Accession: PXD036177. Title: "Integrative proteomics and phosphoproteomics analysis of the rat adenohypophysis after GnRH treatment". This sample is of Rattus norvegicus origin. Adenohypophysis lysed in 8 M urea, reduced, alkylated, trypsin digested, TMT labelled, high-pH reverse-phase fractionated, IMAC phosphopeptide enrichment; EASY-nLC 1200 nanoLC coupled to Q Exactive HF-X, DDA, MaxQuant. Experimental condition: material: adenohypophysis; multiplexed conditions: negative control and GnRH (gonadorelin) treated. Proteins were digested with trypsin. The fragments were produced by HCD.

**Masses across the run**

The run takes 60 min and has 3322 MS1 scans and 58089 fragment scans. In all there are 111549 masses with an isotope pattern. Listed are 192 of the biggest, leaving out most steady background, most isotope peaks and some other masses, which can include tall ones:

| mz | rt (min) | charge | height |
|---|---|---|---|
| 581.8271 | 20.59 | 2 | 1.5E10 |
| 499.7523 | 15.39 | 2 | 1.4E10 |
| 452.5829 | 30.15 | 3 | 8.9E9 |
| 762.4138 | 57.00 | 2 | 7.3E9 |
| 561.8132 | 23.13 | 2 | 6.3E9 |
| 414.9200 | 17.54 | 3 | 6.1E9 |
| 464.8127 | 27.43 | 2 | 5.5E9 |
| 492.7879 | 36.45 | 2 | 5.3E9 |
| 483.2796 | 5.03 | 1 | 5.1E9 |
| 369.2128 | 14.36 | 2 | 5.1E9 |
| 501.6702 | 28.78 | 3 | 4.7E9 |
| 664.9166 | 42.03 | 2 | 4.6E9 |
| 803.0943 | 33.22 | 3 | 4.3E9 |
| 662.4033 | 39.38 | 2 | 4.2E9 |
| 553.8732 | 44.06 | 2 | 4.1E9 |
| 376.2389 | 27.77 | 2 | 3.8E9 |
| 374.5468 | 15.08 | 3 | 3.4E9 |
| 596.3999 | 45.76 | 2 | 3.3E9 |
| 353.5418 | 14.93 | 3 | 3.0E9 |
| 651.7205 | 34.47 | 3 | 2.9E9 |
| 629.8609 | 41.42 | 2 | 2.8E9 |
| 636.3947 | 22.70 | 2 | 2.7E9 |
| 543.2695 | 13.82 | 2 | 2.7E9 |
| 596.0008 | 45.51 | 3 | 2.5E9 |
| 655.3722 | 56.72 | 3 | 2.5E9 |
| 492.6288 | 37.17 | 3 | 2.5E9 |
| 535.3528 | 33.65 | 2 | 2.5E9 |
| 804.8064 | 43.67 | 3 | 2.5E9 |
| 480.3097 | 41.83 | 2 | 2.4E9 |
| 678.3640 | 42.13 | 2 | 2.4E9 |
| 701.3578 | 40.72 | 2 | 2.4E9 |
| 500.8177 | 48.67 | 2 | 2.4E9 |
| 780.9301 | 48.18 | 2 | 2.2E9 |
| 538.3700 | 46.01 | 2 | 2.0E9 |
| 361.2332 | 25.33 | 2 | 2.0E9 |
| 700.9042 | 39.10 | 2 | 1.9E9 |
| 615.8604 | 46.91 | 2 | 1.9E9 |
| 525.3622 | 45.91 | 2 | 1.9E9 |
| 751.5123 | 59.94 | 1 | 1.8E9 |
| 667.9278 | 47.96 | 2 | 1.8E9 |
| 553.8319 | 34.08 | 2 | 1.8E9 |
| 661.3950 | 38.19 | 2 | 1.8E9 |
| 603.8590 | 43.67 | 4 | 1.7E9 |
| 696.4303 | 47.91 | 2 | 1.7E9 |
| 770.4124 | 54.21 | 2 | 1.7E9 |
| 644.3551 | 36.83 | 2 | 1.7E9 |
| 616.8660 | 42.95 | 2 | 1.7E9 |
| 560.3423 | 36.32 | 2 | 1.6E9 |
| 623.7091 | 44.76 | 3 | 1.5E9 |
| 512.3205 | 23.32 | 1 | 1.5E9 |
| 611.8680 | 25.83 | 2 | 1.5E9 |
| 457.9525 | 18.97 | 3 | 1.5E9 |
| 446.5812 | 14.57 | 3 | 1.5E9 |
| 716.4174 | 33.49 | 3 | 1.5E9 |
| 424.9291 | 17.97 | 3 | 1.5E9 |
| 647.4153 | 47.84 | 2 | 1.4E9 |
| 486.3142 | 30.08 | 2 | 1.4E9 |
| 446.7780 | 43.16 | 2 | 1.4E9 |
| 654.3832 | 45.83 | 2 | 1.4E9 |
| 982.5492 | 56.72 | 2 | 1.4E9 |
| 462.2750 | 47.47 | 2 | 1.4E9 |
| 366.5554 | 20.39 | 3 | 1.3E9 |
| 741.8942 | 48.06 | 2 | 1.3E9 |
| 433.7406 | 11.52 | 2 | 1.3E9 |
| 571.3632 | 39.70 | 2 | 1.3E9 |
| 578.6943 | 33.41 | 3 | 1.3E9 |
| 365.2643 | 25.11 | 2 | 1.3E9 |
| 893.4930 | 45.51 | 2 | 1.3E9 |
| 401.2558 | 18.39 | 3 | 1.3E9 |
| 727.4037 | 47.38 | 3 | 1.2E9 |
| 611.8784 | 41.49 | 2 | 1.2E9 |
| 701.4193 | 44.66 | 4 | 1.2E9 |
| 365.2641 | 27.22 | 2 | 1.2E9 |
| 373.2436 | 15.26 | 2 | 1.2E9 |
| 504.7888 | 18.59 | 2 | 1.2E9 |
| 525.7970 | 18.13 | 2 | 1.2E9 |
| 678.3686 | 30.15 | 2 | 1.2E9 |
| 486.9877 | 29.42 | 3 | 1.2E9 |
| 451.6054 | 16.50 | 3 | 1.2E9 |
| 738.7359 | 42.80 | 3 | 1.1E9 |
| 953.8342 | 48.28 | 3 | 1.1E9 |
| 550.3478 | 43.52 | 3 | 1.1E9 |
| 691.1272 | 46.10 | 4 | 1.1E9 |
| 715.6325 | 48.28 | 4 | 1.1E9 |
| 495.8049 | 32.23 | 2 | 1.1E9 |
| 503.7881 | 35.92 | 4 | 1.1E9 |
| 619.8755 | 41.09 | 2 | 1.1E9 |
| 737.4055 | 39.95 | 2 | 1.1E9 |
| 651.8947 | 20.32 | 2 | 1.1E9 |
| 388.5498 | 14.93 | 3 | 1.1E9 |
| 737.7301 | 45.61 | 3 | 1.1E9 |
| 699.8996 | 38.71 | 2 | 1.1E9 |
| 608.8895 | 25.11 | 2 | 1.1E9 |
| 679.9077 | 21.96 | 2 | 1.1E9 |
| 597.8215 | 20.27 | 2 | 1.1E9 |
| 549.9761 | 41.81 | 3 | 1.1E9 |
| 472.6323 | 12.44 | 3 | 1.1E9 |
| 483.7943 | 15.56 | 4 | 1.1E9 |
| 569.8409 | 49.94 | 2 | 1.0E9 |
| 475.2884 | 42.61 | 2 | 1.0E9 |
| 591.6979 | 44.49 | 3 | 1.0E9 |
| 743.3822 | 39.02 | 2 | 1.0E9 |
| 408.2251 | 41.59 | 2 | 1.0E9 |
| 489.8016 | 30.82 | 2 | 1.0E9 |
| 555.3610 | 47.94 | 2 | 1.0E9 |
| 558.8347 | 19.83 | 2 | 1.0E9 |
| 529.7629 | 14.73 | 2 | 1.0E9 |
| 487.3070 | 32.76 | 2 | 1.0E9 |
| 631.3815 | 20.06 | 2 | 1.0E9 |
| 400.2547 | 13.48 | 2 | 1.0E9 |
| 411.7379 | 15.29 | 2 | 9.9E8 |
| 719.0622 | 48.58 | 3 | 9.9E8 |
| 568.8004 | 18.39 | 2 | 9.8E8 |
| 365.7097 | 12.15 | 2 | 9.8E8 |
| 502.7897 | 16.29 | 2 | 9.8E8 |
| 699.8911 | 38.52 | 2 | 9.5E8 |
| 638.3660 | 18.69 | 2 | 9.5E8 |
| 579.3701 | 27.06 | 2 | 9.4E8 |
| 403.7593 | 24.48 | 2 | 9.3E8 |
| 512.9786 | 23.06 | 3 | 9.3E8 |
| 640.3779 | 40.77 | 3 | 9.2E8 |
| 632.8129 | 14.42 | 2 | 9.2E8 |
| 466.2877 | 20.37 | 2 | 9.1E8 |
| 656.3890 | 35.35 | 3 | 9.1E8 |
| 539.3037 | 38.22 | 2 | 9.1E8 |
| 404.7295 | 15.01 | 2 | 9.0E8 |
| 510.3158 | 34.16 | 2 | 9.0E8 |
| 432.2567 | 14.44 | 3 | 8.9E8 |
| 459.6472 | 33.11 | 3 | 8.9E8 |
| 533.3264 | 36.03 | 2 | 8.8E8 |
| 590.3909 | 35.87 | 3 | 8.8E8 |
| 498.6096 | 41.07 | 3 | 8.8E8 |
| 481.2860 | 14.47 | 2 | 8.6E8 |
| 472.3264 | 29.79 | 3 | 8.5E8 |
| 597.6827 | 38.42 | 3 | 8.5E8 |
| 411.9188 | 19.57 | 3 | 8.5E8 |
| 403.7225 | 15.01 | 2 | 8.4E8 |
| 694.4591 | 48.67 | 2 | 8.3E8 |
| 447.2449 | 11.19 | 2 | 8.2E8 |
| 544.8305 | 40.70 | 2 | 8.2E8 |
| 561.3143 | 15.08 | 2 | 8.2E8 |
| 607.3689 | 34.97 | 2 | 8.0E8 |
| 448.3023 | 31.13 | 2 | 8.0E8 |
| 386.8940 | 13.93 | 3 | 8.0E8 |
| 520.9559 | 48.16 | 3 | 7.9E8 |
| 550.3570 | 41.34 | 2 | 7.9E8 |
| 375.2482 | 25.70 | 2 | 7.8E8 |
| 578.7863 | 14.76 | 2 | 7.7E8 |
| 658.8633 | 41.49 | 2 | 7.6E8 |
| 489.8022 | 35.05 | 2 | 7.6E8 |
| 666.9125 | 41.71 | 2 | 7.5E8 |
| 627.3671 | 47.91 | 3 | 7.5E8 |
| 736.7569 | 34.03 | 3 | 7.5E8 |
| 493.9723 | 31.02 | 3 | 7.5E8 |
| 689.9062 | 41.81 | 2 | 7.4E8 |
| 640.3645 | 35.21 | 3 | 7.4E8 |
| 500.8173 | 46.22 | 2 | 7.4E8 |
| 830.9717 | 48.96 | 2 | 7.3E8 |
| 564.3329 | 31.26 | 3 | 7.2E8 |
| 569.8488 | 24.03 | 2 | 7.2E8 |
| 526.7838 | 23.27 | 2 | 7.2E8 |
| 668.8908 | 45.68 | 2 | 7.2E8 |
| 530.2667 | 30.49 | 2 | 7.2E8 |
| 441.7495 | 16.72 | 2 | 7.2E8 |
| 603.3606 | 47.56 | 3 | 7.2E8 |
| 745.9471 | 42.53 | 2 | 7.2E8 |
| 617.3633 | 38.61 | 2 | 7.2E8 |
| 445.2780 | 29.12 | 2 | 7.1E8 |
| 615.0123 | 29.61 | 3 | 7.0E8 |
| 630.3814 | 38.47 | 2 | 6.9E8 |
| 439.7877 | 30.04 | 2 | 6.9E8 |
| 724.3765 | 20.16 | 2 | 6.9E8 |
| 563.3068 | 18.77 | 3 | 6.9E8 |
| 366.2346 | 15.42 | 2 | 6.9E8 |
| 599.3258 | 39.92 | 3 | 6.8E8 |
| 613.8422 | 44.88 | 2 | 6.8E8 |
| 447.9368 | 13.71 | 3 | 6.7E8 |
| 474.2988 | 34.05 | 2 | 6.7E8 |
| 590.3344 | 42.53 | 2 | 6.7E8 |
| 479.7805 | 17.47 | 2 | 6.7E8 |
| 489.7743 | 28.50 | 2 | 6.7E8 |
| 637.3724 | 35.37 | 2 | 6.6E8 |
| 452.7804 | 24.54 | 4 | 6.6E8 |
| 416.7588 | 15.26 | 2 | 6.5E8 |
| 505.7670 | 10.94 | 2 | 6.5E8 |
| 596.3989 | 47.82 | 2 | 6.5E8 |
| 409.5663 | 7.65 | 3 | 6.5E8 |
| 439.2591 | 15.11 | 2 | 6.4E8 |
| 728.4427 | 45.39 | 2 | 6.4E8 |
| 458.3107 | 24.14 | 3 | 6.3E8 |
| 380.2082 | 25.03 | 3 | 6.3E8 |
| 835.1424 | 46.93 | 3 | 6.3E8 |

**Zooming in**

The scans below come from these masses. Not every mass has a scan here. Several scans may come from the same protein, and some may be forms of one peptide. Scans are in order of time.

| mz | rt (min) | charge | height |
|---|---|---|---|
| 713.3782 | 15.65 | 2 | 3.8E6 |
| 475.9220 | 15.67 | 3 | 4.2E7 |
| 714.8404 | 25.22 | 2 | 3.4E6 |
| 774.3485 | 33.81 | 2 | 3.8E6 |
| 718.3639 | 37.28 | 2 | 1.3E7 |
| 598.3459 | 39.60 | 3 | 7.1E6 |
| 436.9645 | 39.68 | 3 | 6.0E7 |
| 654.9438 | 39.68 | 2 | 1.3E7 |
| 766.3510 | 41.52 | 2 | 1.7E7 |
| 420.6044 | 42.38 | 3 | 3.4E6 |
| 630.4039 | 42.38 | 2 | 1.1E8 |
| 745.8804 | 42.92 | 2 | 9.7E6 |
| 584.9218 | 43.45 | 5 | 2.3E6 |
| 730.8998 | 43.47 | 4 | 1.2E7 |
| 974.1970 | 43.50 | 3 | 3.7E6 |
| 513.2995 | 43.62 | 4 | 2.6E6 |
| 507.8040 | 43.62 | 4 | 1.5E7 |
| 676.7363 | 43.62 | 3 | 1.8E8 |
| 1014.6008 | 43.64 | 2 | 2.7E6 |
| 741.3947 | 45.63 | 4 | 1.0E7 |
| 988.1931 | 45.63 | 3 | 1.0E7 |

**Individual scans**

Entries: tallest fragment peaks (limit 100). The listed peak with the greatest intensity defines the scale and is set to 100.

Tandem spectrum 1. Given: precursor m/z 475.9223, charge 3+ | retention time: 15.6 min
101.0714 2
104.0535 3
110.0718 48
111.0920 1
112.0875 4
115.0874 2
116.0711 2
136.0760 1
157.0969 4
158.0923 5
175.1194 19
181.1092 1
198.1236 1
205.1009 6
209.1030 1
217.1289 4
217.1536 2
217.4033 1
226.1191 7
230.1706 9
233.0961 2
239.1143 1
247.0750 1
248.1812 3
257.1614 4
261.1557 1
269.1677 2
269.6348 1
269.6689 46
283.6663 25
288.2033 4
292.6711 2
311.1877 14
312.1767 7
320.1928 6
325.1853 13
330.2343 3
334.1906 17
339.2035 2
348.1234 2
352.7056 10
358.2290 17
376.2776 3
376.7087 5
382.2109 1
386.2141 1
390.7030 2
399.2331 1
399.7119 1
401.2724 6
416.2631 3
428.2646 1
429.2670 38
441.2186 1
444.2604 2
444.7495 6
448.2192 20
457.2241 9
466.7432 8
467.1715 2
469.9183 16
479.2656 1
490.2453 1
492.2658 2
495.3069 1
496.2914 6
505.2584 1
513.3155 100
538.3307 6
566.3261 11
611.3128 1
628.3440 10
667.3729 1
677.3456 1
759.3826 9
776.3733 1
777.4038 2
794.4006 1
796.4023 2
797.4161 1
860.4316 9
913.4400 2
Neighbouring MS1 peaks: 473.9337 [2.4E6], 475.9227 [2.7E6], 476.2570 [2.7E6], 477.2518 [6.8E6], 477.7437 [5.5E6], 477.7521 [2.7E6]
Best candidate: (+229.16)-QAHTMDPQLR
Confidence in the match: almost certain, 99%
Annotated peaks:
y1	175.1194
y2	288.2033
y3	416.2631
y4	513.3155
y4(2+)	257.1614
y5	628.3440
y6	759.3826
y7	860.4316
b1	358.2290
b2	429.2670
b3	566.3261
b3(2+)	283.6663
b4	667.3729
b4(2+)	334.1906
b5(2+)	399.7119
b6	913.4400
b6(2+)	457.2241
y1-NH3	158.0923
y3-NH3	399.2331
y4-H2O	495.3069
y4-NH3	496.2914
y5-NH3	611.3128
y8-H2O(2+)	490.2453
b4-H2O(2+)	325.1853
b5-H2O(2+)	390.7030
b6-H2O(2+)	448.2192
a1	330.2343
a2	401.2724
a3	538.3307
precursor-H2O(3+)	469.9183
AH-CO internal	181.1092
PQ-CO internal	198.1236
TM-CO internal	205.1009
AH internal	209.1030
PQ internal	226.1191
TM internal	233.0961
HT internal	239.1143
MD internal	247.0750
PQL internal	339.2035
TMD internal	348.1234
imm. Q	101.0714
imm. M	104.0535
imm. H	110.0718
imm. R-NH3	112.0875
whole tag	230.1706

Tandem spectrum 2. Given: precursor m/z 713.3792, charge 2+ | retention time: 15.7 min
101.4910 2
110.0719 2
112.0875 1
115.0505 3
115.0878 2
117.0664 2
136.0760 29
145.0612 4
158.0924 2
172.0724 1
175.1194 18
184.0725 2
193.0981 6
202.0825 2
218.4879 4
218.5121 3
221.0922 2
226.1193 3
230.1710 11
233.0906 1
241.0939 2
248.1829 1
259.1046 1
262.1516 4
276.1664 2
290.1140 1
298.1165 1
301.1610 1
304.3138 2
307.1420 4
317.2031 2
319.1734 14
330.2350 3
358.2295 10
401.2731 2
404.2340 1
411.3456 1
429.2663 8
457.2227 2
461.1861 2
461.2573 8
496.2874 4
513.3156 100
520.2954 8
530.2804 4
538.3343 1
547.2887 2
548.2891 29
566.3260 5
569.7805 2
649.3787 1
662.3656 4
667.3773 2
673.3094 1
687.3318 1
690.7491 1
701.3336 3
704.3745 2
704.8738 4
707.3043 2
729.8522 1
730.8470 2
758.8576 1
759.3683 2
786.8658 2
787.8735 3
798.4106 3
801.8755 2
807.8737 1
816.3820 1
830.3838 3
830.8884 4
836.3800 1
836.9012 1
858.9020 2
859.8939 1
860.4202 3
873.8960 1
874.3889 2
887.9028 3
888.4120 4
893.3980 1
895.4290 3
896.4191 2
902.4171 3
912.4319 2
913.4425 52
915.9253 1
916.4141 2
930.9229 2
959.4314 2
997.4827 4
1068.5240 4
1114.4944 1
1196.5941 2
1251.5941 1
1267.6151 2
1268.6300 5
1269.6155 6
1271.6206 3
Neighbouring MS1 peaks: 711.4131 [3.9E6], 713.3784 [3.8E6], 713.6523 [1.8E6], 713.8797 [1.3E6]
Same neutral mass as scan 1, at another charge and at about the same time. Shared peaks include scan 1's b2, b3, b4, b6, b6(2+), y1, y4 and y7.
Best candidate: (+229.16)-QAHTMDPQLR
Confidence in the match: almost certain, 99%
Annotated peaks:
y1	175.1194
y4	513.3156
y7	860.4202
y8	997.4827
y9	1068.5240
b1	358.2295
b2	429.2663
b3	566.3260
b4	667.3773
b5	798.4106
b6	913.4425
b6(2+)	457.2227
b8(2+)	569.7805
y1-NH3	158.0924
y4-NH3	496.2874
b6-H2O	895.4290
b6-NH3	896.4191
a1	330.2350
a2	401.2731
a3	538.3343
precursor-H2O(2+)	704.3745
precursor-NH3(2+)	704.8738
PQ internal	226.1193
imm. H	110.0719
imm. R-NH3	112.0875
whole tag	230.1710

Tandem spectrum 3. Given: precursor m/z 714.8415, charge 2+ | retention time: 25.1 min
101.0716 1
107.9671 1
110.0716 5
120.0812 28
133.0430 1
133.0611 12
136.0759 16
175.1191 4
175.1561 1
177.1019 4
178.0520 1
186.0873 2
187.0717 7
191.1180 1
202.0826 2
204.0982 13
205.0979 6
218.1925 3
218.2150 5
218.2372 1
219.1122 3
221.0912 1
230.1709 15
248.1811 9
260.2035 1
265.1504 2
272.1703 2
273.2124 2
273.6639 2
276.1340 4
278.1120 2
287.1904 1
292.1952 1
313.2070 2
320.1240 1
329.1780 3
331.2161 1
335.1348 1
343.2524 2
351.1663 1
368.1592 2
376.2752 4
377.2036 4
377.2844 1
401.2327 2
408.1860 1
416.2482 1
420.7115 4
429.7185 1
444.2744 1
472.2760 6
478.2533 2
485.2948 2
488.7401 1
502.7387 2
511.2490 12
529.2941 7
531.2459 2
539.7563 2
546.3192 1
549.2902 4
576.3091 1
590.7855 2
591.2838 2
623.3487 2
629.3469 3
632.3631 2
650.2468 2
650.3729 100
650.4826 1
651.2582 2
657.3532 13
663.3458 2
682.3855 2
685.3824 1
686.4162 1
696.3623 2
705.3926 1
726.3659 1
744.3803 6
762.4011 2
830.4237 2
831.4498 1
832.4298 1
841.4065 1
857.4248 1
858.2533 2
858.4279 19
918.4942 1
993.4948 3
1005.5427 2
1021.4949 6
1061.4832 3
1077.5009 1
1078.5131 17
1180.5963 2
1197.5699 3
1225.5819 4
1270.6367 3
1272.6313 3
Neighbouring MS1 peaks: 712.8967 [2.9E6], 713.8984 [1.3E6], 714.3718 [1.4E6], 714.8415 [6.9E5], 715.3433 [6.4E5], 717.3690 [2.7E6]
Best candidate: (+229.16)-GNAGQSNYGFAN
Confidence in the match: almost certain, 99%
Annotated peaks:
y1	133.0611
y2	204.0982
y3	351.1663
y4	408.1860
b1	287.1904
b2	401.2327
b3	472.2760
b4	529.2941
b5	657.3532
b6	744.3803
b7	858.4279
b8	1021.4949
b9	1078.5131
b10	1225.5819
y2-H2O	186.0873
y2-NH3	187.0717
b7-NH3	841.4065
b9-NH3	1061.4832
a3	444.2744
a8	993.4948
GFA internal	276.1340
NYG internal	335.1348
YGF internal	368.1592
imm. Q	101.0716
imm. F	120.0812
imm. Y	136.0759
whole tag	230.1709

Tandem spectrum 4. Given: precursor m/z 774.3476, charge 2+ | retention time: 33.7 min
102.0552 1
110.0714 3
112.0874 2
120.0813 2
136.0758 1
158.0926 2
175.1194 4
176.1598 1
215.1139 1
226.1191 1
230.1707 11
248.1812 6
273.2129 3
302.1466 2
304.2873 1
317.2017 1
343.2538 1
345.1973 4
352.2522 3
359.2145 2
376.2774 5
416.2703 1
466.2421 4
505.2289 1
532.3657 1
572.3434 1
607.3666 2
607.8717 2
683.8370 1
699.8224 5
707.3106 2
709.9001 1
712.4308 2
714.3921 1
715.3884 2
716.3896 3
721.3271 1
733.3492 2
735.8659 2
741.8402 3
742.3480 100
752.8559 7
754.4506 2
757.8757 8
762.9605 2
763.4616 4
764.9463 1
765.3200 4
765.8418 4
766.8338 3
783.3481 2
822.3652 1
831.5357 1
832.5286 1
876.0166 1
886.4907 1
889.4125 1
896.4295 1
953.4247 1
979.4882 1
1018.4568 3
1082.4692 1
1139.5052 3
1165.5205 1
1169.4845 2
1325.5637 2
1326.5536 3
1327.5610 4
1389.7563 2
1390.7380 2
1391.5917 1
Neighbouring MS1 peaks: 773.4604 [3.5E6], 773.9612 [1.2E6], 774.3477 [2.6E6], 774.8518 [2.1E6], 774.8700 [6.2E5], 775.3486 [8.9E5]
Best candidate: (+229.16)-DC(+57.02)M(+15.99)LGMEFSGR
Confidence in the match: highly likely, 90%
Annotated peaks:
y1	175.1194
y4	466.2421
y7	783.3481
y8	896.4295
b1	345.1973
b2	505.2289
b5	822.3652
y1-NH3	158.0926
y2-NH3	215.1139
y3-NH3	302.1466
y10-CH4SO	1139.5052
b6-CH4SO	889.4125
b7-CH4SO	1018.4568
b8-CH4SO	1165.5205
a1	317.2017
precursor-CH4SO(2+)	742.3480
precursor-NH3(2+)	765.8418
imm. E	102.0552
imm. R-NH3	112.0874
imm. F	120.0813
whole tag	230.1707

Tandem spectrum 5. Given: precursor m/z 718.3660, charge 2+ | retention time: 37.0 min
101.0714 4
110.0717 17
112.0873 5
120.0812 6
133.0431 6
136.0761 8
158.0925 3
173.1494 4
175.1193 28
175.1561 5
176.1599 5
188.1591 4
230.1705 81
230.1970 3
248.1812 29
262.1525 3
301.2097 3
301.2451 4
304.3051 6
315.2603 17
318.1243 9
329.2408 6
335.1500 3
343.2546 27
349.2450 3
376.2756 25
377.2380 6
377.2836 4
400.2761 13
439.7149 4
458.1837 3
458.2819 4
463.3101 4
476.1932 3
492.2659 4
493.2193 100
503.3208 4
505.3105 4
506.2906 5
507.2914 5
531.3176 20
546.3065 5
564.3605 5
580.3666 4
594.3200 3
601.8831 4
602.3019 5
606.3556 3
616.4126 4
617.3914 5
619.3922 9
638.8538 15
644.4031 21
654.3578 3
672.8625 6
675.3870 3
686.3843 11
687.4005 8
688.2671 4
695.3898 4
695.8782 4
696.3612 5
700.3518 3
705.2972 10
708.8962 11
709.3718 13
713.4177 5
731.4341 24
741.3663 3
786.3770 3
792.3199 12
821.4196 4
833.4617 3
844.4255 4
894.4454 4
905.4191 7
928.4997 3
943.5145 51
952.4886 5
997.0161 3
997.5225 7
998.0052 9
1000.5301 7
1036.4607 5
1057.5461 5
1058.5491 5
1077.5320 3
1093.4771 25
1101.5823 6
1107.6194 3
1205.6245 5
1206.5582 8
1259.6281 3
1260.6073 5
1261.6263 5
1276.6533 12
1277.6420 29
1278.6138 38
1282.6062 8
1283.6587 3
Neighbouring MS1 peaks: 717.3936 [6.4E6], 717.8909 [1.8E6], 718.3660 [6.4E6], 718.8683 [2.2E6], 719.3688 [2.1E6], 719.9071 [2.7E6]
Best candidate: (+229.16)-LGMLSPDGTC(+57.02)R
Confidence in the match: almost certain, 99%
Annotated peaks:
y1	175.1193
y2	335.1500
y4	493.2193
y6	705.2972
y8	905.4191
y9	1036.4607
y10	1093.4771
b1	343.2546
b2	400.2761
b3	531.3176
b4	644.4031
b5	731.4341
b7	943.5145
b8	1000.5301
b9	1101.5823
y1-NH3	158.0925
y2-NH3	318.1243
y4-NH3	476.1932
y6-NH3	688.2671
b5-H2O	713.4177
a1	315.2603
a3	503.3208
imm. R-NH3	112.0873
imm. C(cam)	133.0431
whole tag	230.1705

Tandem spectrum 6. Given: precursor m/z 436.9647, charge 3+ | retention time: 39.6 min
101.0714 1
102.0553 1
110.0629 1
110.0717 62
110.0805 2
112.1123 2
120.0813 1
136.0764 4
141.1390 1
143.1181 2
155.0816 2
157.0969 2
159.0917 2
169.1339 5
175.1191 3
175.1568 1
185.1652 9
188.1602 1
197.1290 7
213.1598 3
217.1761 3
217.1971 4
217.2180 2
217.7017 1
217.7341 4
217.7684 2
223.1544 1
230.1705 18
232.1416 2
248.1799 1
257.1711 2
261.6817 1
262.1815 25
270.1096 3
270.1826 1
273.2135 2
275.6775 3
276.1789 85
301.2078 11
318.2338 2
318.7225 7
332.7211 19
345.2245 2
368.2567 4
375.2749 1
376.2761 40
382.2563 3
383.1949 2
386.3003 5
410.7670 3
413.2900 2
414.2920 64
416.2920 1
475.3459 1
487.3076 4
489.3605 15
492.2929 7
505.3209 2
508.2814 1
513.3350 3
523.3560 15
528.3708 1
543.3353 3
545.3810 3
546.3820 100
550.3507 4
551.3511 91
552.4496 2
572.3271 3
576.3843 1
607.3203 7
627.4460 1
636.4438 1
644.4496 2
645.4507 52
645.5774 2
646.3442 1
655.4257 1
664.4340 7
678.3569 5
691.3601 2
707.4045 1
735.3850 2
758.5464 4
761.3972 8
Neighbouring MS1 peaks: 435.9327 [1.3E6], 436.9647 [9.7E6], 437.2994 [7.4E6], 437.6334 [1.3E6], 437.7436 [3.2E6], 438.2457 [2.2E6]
Best candidate: (+229.16)-ALHLVGLK(+229.16)
Confidence in the match: almost certain, 99%
Annotated peaks:
y1	376.2761
y2	489.3605
y3	546.3820
y4	645.4507
b1	301.2078
b2	414.2920
b3	551.3511
b3(2+)	276.1789
b4	664.4340
b4(2+)	332.7211
b5(2+)	382.2563
b6(2+)	410.7670
y3-H2O	528.3708
a1	273.2135
a2	386.3003
a3	523.3560
a4	636.4438
VG internal	157.0969
LV-CO internal	185.1652
LV internal	213.1598
LVG internal	270.1826
imm. H	110.0717
whole tag	230.1705

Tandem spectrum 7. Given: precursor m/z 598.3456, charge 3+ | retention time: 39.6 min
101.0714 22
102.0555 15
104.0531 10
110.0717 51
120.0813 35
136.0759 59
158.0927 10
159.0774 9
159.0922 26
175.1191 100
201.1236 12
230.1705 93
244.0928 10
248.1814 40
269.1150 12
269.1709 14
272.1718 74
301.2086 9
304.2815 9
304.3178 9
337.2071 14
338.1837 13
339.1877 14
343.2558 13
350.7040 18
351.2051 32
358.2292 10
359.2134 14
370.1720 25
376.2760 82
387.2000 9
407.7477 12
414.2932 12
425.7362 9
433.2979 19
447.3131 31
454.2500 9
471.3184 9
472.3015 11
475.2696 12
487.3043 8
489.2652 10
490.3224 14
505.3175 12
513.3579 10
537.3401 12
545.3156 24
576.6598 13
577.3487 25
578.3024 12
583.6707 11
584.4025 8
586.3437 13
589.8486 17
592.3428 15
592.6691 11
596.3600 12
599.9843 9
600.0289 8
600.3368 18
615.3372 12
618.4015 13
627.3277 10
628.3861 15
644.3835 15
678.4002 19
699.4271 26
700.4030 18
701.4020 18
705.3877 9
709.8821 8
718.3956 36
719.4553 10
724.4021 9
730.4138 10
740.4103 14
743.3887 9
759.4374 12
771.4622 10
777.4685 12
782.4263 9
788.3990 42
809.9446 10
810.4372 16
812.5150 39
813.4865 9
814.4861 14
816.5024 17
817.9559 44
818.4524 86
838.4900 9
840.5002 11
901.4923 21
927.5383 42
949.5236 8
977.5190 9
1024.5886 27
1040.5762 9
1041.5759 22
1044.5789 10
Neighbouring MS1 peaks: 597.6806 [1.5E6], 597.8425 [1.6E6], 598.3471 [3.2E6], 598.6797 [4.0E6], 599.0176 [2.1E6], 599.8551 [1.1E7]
Best candidate: no confident match

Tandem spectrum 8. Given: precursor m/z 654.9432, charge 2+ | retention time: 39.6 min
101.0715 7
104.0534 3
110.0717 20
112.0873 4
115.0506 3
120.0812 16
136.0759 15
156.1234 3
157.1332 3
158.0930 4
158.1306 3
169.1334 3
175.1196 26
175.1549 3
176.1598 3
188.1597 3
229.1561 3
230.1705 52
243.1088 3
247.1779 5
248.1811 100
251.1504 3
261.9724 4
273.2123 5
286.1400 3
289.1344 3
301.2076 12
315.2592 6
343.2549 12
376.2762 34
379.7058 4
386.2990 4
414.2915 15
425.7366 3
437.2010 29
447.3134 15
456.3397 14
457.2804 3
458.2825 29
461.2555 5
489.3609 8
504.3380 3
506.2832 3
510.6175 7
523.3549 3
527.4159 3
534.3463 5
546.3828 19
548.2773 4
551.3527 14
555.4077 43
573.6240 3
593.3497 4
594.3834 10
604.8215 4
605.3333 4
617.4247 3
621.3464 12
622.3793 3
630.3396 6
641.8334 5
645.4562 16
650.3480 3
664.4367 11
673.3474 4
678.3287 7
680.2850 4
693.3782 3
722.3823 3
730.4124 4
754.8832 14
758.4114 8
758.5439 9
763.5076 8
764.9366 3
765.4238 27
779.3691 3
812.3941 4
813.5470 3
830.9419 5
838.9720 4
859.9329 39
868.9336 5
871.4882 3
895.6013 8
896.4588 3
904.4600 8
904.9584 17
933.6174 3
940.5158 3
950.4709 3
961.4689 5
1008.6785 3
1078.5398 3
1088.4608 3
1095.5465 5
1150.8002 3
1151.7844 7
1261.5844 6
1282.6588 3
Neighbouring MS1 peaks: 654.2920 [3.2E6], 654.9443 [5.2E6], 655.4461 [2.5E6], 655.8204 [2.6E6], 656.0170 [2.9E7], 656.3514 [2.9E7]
Same neutral mass as scan 6, in a different charge state and at about the same time. Shared peaks include scan 6's b1, b2, b3, b4, y1, y2, y3 and y4.
Best candidate: (+229.16)-ALHLVGLK(+229.16)
Confidence in the match: almost certain, 99%
Annotated peaks:
y1	376.2762
y2	489.3609
y3	546.3828
y4	645.4562
y5	758.5439
y6	895.6013
y7	1008.6785
b1	301.2076
b2	414.2915
b3	551.3527
b4	664.4367
b5	763.5076
b7	933.6174
a1	273.2123
a2	386.2990
a3	523.3549
imm. H	110.0717
whole tag	230.1705

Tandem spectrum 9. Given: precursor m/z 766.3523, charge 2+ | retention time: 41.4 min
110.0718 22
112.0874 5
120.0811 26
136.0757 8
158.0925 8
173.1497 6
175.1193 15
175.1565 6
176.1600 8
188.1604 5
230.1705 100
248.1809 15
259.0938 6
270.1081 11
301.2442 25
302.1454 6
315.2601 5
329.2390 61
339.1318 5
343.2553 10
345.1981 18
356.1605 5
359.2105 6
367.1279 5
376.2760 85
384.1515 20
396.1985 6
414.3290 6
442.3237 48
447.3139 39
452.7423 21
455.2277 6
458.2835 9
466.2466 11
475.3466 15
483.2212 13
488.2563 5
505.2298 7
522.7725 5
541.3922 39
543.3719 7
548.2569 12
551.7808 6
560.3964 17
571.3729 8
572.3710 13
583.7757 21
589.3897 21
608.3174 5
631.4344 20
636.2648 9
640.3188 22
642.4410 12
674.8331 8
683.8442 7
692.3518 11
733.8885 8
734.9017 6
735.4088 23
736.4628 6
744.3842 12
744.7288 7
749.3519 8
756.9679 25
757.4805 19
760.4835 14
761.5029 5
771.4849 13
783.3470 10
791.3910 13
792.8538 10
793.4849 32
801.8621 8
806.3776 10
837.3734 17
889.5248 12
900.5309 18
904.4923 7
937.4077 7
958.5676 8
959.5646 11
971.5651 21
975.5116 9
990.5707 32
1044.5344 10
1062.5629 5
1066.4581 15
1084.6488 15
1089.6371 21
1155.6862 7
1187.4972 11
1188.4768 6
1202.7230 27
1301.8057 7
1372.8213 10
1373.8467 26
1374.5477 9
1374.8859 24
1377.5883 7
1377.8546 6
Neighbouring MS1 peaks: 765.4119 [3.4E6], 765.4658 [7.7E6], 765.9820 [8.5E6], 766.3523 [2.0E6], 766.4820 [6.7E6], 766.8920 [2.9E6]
Relative to scan 4, this peptide measures about 15.99 Da lighter. Shared peaks include scan 4's b1, b2, y1, y4 and y7. Shifted by that mass: that scan's b5 to 806.3776.
Best candidate: (+229.16)-DC(+57.02)MLGMEFSGR
Confidence in the match: highly likely, 90%
Annotated peaks:
y1	175.1193
y4	466.2466
y7	783.3470
y10	1187.4972
b1	345.1981
b2	505.2298
b3	636.2648
b4	749.3519
b5	806.3776
b6	937.4077
b7	1066.4581
y1-NH3	158.0925
y3-NH3	302.1454
imm. R-NH3	112.0874
imm. F	120.0811
whole tag	230.1705

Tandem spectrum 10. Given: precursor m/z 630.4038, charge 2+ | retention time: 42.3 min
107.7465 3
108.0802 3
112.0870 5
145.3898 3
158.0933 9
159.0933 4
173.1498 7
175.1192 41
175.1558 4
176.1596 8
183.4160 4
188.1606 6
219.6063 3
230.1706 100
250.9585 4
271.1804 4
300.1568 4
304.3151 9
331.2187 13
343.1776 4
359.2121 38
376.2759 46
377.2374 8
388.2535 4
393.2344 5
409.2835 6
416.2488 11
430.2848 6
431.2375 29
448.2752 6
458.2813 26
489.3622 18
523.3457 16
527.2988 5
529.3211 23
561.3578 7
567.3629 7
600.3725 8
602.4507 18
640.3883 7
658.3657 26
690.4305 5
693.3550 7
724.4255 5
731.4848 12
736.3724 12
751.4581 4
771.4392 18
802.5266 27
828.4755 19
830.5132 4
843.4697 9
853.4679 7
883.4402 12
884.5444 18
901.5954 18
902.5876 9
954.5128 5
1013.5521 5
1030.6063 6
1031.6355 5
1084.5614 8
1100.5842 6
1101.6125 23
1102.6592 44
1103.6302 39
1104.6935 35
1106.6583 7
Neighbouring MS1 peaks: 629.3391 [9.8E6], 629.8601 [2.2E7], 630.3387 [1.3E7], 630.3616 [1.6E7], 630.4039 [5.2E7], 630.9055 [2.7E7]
Best candidate: (+229.16)-EVAELLK(+229.16)
Confidence in the match: almost certain, 99%
Annotated peaks:
y1	376.2759
y2	489.3622
y3	602.4507
y4	731.4848
y5	802.5266
y6	901.5954
b1	359.2121
b2	458.2813
b3	529.3211
b4	658.3657
b5	771.4392
b6	884.5444
a1	331.2187
a2	430.2848
VAE internal	300.1568
whole tag	230.1706

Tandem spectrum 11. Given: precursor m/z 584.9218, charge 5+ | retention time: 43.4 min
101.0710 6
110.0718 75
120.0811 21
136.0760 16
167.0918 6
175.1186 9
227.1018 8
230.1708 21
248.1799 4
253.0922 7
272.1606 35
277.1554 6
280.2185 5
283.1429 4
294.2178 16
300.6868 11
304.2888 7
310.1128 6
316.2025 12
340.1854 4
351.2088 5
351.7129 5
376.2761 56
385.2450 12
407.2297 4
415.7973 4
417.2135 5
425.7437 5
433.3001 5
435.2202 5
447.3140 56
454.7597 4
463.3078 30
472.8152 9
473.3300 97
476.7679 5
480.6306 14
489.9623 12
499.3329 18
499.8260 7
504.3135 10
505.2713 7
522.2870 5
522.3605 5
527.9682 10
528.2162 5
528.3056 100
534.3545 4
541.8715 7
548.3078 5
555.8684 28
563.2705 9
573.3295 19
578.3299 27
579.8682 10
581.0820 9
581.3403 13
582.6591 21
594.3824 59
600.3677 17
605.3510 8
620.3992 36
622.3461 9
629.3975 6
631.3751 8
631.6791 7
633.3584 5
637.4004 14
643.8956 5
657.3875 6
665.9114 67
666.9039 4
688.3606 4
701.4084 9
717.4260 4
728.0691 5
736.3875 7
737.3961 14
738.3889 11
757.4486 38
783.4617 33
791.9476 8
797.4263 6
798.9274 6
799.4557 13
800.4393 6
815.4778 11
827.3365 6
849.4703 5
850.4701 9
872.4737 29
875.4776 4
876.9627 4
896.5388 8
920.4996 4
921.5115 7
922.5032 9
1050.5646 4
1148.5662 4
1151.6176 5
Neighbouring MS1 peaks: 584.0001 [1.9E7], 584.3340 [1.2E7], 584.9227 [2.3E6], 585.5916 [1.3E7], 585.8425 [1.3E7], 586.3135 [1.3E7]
Best candidate: (+229.16)-DAM(+15.99)LENQTPELFQDVNK(+229.16)PK(+229.16)
Confidence in the match: almost certain, 99%
Annotated peaks:
y1	376.2761
y2	473.3300
y3(2+)	415.7973
y4(2+)	472.8152
y5(2+)	522.3605
y6(2+)	579.8682
y7(2+)	643.8956
y8(2+)	717.4260
b3	563.2705
imm. Q	101.0710
imm. F	120.0811
whole tag	230.1708
Likely interfering peptide: (+229.16)-DFLMLAQTHSK(+229.16)/3 at m/z 583.67, with y2 463.3078, y3 600.3677, b3 605.3510, b4 736.3875, b5 849.4703

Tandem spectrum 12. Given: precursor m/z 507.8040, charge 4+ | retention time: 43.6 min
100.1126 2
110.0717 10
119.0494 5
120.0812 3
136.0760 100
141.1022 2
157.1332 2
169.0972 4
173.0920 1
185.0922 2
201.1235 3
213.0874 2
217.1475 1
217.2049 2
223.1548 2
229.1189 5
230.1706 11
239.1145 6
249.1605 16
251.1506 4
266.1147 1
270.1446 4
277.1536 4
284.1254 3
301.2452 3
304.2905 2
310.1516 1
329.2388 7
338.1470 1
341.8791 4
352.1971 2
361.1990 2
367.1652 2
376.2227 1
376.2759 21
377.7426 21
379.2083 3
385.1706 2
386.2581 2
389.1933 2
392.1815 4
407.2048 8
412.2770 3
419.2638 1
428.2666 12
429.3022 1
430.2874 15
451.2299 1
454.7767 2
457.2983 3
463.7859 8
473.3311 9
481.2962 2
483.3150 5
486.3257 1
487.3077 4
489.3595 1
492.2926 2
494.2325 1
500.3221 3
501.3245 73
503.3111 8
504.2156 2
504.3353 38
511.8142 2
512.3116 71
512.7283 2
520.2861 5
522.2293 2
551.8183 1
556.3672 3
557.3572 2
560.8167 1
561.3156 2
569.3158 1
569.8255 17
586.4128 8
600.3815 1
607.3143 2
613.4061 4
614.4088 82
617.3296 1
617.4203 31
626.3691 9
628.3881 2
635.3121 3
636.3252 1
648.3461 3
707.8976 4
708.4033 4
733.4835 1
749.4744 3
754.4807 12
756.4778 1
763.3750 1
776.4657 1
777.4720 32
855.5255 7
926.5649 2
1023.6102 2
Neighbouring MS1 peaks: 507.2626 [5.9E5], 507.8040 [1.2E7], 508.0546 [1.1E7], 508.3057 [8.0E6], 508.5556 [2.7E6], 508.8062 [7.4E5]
Best candidate: (+229.16)-VTAIYIDPATHLQK(+229.16)
Confidence in the match: almost certain, 99%
Annotated peaks:
y1	376.2759
y2	504.3353
y3	617.4203
y4	754.4807
y4(2+)	377.7426
y5	855.5255
y5(2+)	428.2666
y6	926.5649
y6(2+)	463.7859
y7	1023.6102
y7(2+)	512.3116
y7(3+)	341.8791
y8(2+)	569.8255
y9(2+)	626.3691
y10(2+)	707.8976
b1	329.2388
b2	430.2874
b3	501.3245
b4	614.4088
b5	777.4720
y2-H2O	486.3257
y2-NH3	487.3077
y5-H2O(2+)	419.2638
y6-H2O(2+)	454.7767
y7-H2O(2+)	503.3111
y8-H2O(2+)	560.8167
y8-NH3(2+)	561.3156
b2-H2O	412.2770
b3-H2O	483.3150
a1	301.2452
a3	473.3311
a4	586.4128
a5	749.4744
PA-CO internal	141.1022
PA internal	169.0972
TA internal	173.0920
DP-CO internal	185.0922
ID-CO internal	201.1235
DP internal	213.0874
HL-CO internal	223.1548
ID internal	229.1189
TH internal	239.1145
IY-CO internal	249.1605
HL internal	251.1506
PAT internal	270.1446
IY internal	277.1536
DPA internal	284.1254
ATH internal	310.1516
THL internal	352.1971
HLQ internal	379.2083
DPAT internal	385.1706
YID internal	392.1815
PATH internal	407.2048
PATHL internal	520.2861
PATHLQ internal	648.3461
imm. H	110.0717
imm. Y	136.0760
whole tag	230.1706
y10(2+)+i	708.4033

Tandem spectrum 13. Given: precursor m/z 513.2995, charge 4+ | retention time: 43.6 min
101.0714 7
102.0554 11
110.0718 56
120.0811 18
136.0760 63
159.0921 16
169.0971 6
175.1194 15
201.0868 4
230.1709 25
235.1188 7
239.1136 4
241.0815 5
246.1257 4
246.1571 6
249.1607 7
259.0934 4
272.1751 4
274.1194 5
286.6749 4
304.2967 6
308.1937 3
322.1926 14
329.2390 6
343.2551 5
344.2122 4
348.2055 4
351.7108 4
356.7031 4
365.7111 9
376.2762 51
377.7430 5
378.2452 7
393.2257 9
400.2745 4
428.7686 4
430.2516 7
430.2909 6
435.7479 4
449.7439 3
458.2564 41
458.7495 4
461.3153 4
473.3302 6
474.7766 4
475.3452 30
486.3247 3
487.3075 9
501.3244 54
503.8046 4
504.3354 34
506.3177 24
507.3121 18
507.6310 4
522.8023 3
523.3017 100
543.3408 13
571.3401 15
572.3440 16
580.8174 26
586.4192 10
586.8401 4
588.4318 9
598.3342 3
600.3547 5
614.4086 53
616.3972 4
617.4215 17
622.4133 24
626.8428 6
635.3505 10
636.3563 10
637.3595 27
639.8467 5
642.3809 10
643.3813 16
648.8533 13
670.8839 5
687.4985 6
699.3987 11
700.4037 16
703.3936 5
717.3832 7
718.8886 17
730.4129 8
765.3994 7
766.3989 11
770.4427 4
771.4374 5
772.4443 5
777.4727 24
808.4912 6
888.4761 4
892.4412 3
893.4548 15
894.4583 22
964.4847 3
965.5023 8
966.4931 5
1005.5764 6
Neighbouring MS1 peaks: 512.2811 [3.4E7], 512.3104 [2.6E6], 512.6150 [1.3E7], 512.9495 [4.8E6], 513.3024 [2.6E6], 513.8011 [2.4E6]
Best candidate: unknown

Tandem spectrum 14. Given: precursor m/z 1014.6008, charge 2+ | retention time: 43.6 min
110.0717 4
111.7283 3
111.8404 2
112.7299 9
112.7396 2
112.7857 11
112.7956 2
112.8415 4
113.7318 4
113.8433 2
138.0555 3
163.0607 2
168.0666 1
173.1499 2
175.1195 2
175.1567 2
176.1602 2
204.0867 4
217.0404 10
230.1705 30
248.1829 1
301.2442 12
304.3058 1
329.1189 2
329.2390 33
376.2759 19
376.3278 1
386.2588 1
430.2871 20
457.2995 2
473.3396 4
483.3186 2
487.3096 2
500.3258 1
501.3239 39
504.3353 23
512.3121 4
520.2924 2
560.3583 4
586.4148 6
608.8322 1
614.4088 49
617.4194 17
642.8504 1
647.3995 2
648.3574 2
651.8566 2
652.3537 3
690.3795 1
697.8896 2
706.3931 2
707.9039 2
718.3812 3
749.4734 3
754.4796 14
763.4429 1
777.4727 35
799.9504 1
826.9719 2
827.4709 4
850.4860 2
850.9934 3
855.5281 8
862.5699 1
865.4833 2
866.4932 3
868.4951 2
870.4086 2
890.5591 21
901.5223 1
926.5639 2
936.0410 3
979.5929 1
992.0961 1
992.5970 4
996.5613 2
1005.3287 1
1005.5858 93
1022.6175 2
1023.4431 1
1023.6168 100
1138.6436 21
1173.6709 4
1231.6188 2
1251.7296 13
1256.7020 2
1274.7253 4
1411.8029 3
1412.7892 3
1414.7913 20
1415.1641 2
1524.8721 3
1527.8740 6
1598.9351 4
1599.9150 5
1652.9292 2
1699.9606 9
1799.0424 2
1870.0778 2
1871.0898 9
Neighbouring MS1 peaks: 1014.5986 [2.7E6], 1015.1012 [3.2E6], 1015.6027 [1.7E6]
The same neutral mass as scan 12, in a different charge state and at about the same time. The peaks in common include scan 12's y2, y3, y4, y5, y6, y7, y7(2+) and y10(2+).
Best candidate: (+229.16)-VTAIYIDPATHLQK(+229.16)
Confidence in the match: almost certain, 99%
Annotated peaks:
y1	376.2759
y2	504.3353
y3	617.4194
y4	754.4796
y5	855.5281
y6	926.5639
y7	1023.6168
y7(2+)	512.3121
y8	1138.6436
y9	1251.7296
y10	1414.7913
y10(2+)	707.9039
y11	1527.8740
y13	1699.9606
y13(2+)	850.4860
b1	329.2390
b2	430.2871
b3	501.3239
b4	614.4088
b5	777.4727
b6	890.5591
b7	1005.5858
b9	1173.6709
b10	1274.7253
b11(2+)	706.3931
b12	1524.8721
b13	1652.9292
b13(2+)	826.9719
y2-NH3	487.3096
b3-H2O	483.3186
b10-H2O	1256.7020
a1	301.2442
a4	586.4148
a5	749.4734
PATHL internal	520.2924
imm. H	110.0717
whole tag	230.1705
b13(2+)+i	827.4709
y13(2+)+i	850.9934

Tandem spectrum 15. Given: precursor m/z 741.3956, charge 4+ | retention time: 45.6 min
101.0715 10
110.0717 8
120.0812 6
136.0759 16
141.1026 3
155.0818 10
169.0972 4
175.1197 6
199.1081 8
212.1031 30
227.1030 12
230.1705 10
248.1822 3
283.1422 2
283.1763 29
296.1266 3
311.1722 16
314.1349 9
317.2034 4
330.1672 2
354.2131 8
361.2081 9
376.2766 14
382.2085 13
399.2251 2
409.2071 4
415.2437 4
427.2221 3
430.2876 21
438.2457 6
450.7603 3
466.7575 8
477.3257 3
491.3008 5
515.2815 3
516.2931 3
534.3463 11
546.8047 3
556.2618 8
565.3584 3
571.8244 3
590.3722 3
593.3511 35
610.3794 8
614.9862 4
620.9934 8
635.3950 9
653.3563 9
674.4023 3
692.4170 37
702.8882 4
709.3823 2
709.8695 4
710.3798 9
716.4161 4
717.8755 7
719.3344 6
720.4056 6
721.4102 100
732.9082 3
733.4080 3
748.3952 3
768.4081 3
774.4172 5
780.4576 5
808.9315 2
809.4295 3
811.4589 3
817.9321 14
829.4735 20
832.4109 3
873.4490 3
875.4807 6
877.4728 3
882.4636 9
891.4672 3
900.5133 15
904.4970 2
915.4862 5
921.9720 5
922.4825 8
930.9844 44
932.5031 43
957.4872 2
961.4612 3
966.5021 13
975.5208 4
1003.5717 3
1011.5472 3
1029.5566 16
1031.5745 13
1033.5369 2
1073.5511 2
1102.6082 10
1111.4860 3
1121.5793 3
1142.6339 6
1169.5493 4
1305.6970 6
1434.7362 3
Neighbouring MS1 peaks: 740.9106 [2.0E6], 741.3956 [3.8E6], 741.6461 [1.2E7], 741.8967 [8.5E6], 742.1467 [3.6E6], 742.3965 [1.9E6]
Best candidate: (+229.16)-SLYQPGGVAPESLEYIEAHGTGTK(+229.16)
Confidence in the match: almost certain, 99%
Annotated peaks:
y1	376.2766
y2	477.3257
y3	534.3463
y4	635.3950
y5	692.4170
y6	829.4735
y6(2+)	415.2437
y7	900.5133
y7(2+)	450.7603
y8	1029.5566
y8(2+)	515.2815
y9	1142.6339
y9(2+)	571.8244
y10	1305.6970
y10(2+)	653.3563
y11	1434.7362
y11(2+)	717.8755
y12(2+)	774.4172
y13(2+)	817.9321
y14(2+)	882.4636
y15(2+)	930.9844
y15(3+)	620.9934
y16(2+)	966.5021
y20(2+)	1121.5793
b1	317.2034
b2	430.2876
b3	593.3511
b4	721.4102
b6	875.4807
b7	932.5031
b8	1031.5745
b9	1102.6082
y5-H2O	674.4023
y6-H2O	811.4589
y8-H2O	1011.5472
y13-H2O(2+)	808.9315
y13-NH3(2+)	809.4295
y14-H2O(2+)	873.4490
y15-H2O(2+)	921.9720
y16-H2O(2+)	957.4872
b7-NH3	915.4862
a3	565.3584
AP-CO internal	141.1026
PG internal	155.0818
AP internal	169.0972
PE-CO internal	199.1081
PGG internal	212.1031
PE internal	227.1030
QPG internal	283.1422
PES-H2O internal	296.1266
PGGV internal	311.1722
PES internal	314.1349
ESL internal	330.1672
PGGVA internal	382.2085
PESL internal	427.2221
PESLE internal	556.2618
imm. Q	101.0715
imm. H	110.0717
imm. Y	136.0759
whole tag	230.1705

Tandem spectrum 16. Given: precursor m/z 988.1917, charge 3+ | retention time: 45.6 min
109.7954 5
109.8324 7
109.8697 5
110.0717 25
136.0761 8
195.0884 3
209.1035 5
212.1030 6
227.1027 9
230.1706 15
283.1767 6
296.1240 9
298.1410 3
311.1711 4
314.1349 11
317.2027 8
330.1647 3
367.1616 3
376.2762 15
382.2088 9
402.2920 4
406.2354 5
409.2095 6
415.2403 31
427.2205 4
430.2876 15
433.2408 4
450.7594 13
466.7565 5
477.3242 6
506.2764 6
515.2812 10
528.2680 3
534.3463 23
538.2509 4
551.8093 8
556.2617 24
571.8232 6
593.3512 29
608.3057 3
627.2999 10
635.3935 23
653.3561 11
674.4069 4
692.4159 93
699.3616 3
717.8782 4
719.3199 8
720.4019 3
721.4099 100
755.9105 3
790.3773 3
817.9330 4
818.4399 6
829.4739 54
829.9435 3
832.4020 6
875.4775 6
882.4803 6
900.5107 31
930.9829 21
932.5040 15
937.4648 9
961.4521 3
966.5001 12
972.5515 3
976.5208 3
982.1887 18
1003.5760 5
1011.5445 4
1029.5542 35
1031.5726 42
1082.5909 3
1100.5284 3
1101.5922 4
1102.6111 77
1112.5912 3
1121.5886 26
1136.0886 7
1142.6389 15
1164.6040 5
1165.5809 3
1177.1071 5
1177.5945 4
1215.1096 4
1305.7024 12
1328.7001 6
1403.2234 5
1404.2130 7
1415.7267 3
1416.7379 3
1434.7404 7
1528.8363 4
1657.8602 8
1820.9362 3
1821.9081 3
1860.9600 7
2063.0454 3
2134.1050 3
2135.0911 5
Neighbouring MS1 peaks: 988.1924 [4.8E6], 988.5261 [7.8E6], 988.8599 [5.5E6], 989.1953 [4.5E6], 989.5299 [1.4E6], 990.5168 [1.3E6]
Same neutral mass as scan 15, at another charge and at about the same time. Shared peaks include scan 15's y10, y10(2+), y11, y11(2+), y13(2+), y15(2+), y16(2+) and y20(2+).
Best candidate: (+229.16)-SLYQPGGVAPESLEYIEAHGTGTK(+229.16)
Confidence in the match: almost certain, 99%
Annotated peaks:
y1	376.2762
y2	477.3242
y3	534.3463
y4	635.3935
y5	692.4159
y6	829.4739
y6(2+)	415.2403
y7	900.5107
y7(2+)	450.7594
y8	1029.5542
y8(2+)	515.2812
y9	1142.6389
y9(2+)	571.8232
y10	1305.7024
y10(2+)	653.3561
y11	1434.7404
y11(2+)	717.8782
y13(2+)	817.9330
y15	1860.9600
y15(2+)	930.9829
y16(2+)	966.5001
y20(2+)	1121.5886
b1	317.2027
b2	430.2876
b3	593.3512
b4	721.4099
b6	875.4775
b7	932.5040
b8	1031.5726
b9	1102.6111
b11	1328.7001
b12	1415.7267
b13	1528.8363
b14	1657.8602
b15	1820.9362
b17	2063.0454
b18	2134.1050
b19(2+)	1136.0886
b21(2+)	1215.1096
y5-H2O	674.4069
y6-H2O(2+)	406.2354
y8-H2O	1011.5445
y8-H2O(2+)	506.2764
y11-H2O	1416.7379
y21-NH3(2+)	1177.1071
a2	402.2920
a8	1003.5760
precursor-H2O(3+)	982.1887
HG internal	195.0884
AH internal	209.1035
PGG internal	212.1030
PE internal	227.1027
PES-H2O internal	296.1240
APE internal	298.1410
PGGV internal	311.1711
PES internal	314.1349
ESL internal	330.1647
PGGVA internal	382.2088
PESL internal	427.2205
PESLE internal	556.2617
imm. H	110.0717
imm. Y	136.0761
whole tag	230.1706
y13(2+)+i	818.4399
b18+i	2135.0911

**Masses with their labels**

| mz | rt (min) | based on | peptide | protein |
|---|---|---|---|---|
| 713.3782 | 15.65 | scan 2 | (+229.16)-QAHTMDPQLR | Fasn |
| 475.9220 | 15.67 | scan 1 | (+229.16)-QAHTMDPQLR | Fasn |
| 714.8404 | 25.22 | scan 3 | (+229.16)-GNAGQSNYGFAN | Fasn |
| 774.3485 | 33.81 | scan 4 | (+229.16)-DC(+57.02)M(+15.99)LGMEFSGR | Fasn |
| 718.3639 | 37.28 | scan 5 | (+229.16)-LGMLSPDGTC(+57.02)R | Fasn |
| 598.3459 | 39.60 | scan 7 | unknown | - |
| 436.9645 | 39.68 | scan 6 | (+229.16)-ALHLVGLK(+229.16) | Fasn |
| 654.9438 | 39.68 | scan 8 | (+229.16)-ALHLVGLK(+229.16) | Fasn |
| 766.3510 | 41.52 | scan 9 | (+229.16)-DC(+57.02)MLGMEFSGR | Fasn |
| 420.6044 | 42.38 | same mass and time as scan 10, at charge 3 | (+229.16)-EVAELLK(+229.16) | Fasn |
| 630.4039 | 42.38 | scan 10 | (+229.16)-EVAELLK(+229.16) | Fasn |
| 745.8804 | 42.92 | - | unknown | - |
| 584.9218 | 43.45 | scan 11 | (+229.16)-DAM(+15.99)LENQTPELFQDVNK(+229.16)PK(+229.16) | Fasn |
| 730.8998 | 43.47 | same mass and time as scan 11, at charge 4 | (+229.16)-DAM(+15.99)LENQTPELFQDVNK(+229.16)PK(+229.16) | Fasn |
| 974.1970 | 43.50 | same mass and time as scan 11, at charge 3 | (+229.16)-DAM(+15.99)LENQTPELFQDVNK(+229.16)PK(+229.16) | Fasn |
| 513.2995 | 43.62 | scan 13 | unknown | - |
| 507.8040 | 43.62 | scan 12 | (+229.16)-VTAIYIDPATHLQK(+229.16) | Fasn |
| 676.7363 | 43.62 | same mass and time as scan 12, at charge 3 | (+229.16)-VTAIYIDPATHLQK(+229.16) | Fasn |
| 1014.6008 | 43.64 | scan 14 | (+229.16)-VTAIYIDPATHLQK(+229.16) | Fasn |
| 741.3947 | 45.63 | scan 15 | (+229.16)-SLYQPGGVAPESLEYIEAHGTGTK(+229.16) | Fasn |
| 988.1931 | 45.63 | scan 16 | (+229.16)-SLYQPGGVAPESLEYIEAHGTGTK(+229.16) | Fasn |

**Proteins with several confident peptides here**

- Scans 1, 2, 3, 4, 5, 6, 8, 9, 10, 11, 12, 14, 15 and 16: 9 peptides of Fatty acid synthase (Fasn, P12785). These scans cover residues 71-80, 203-213, 275-298, 1053-1066, 1379-1386, 1590-1600, 1803-1809, 1971-1989 and 2021-2032 of its 2505 residues.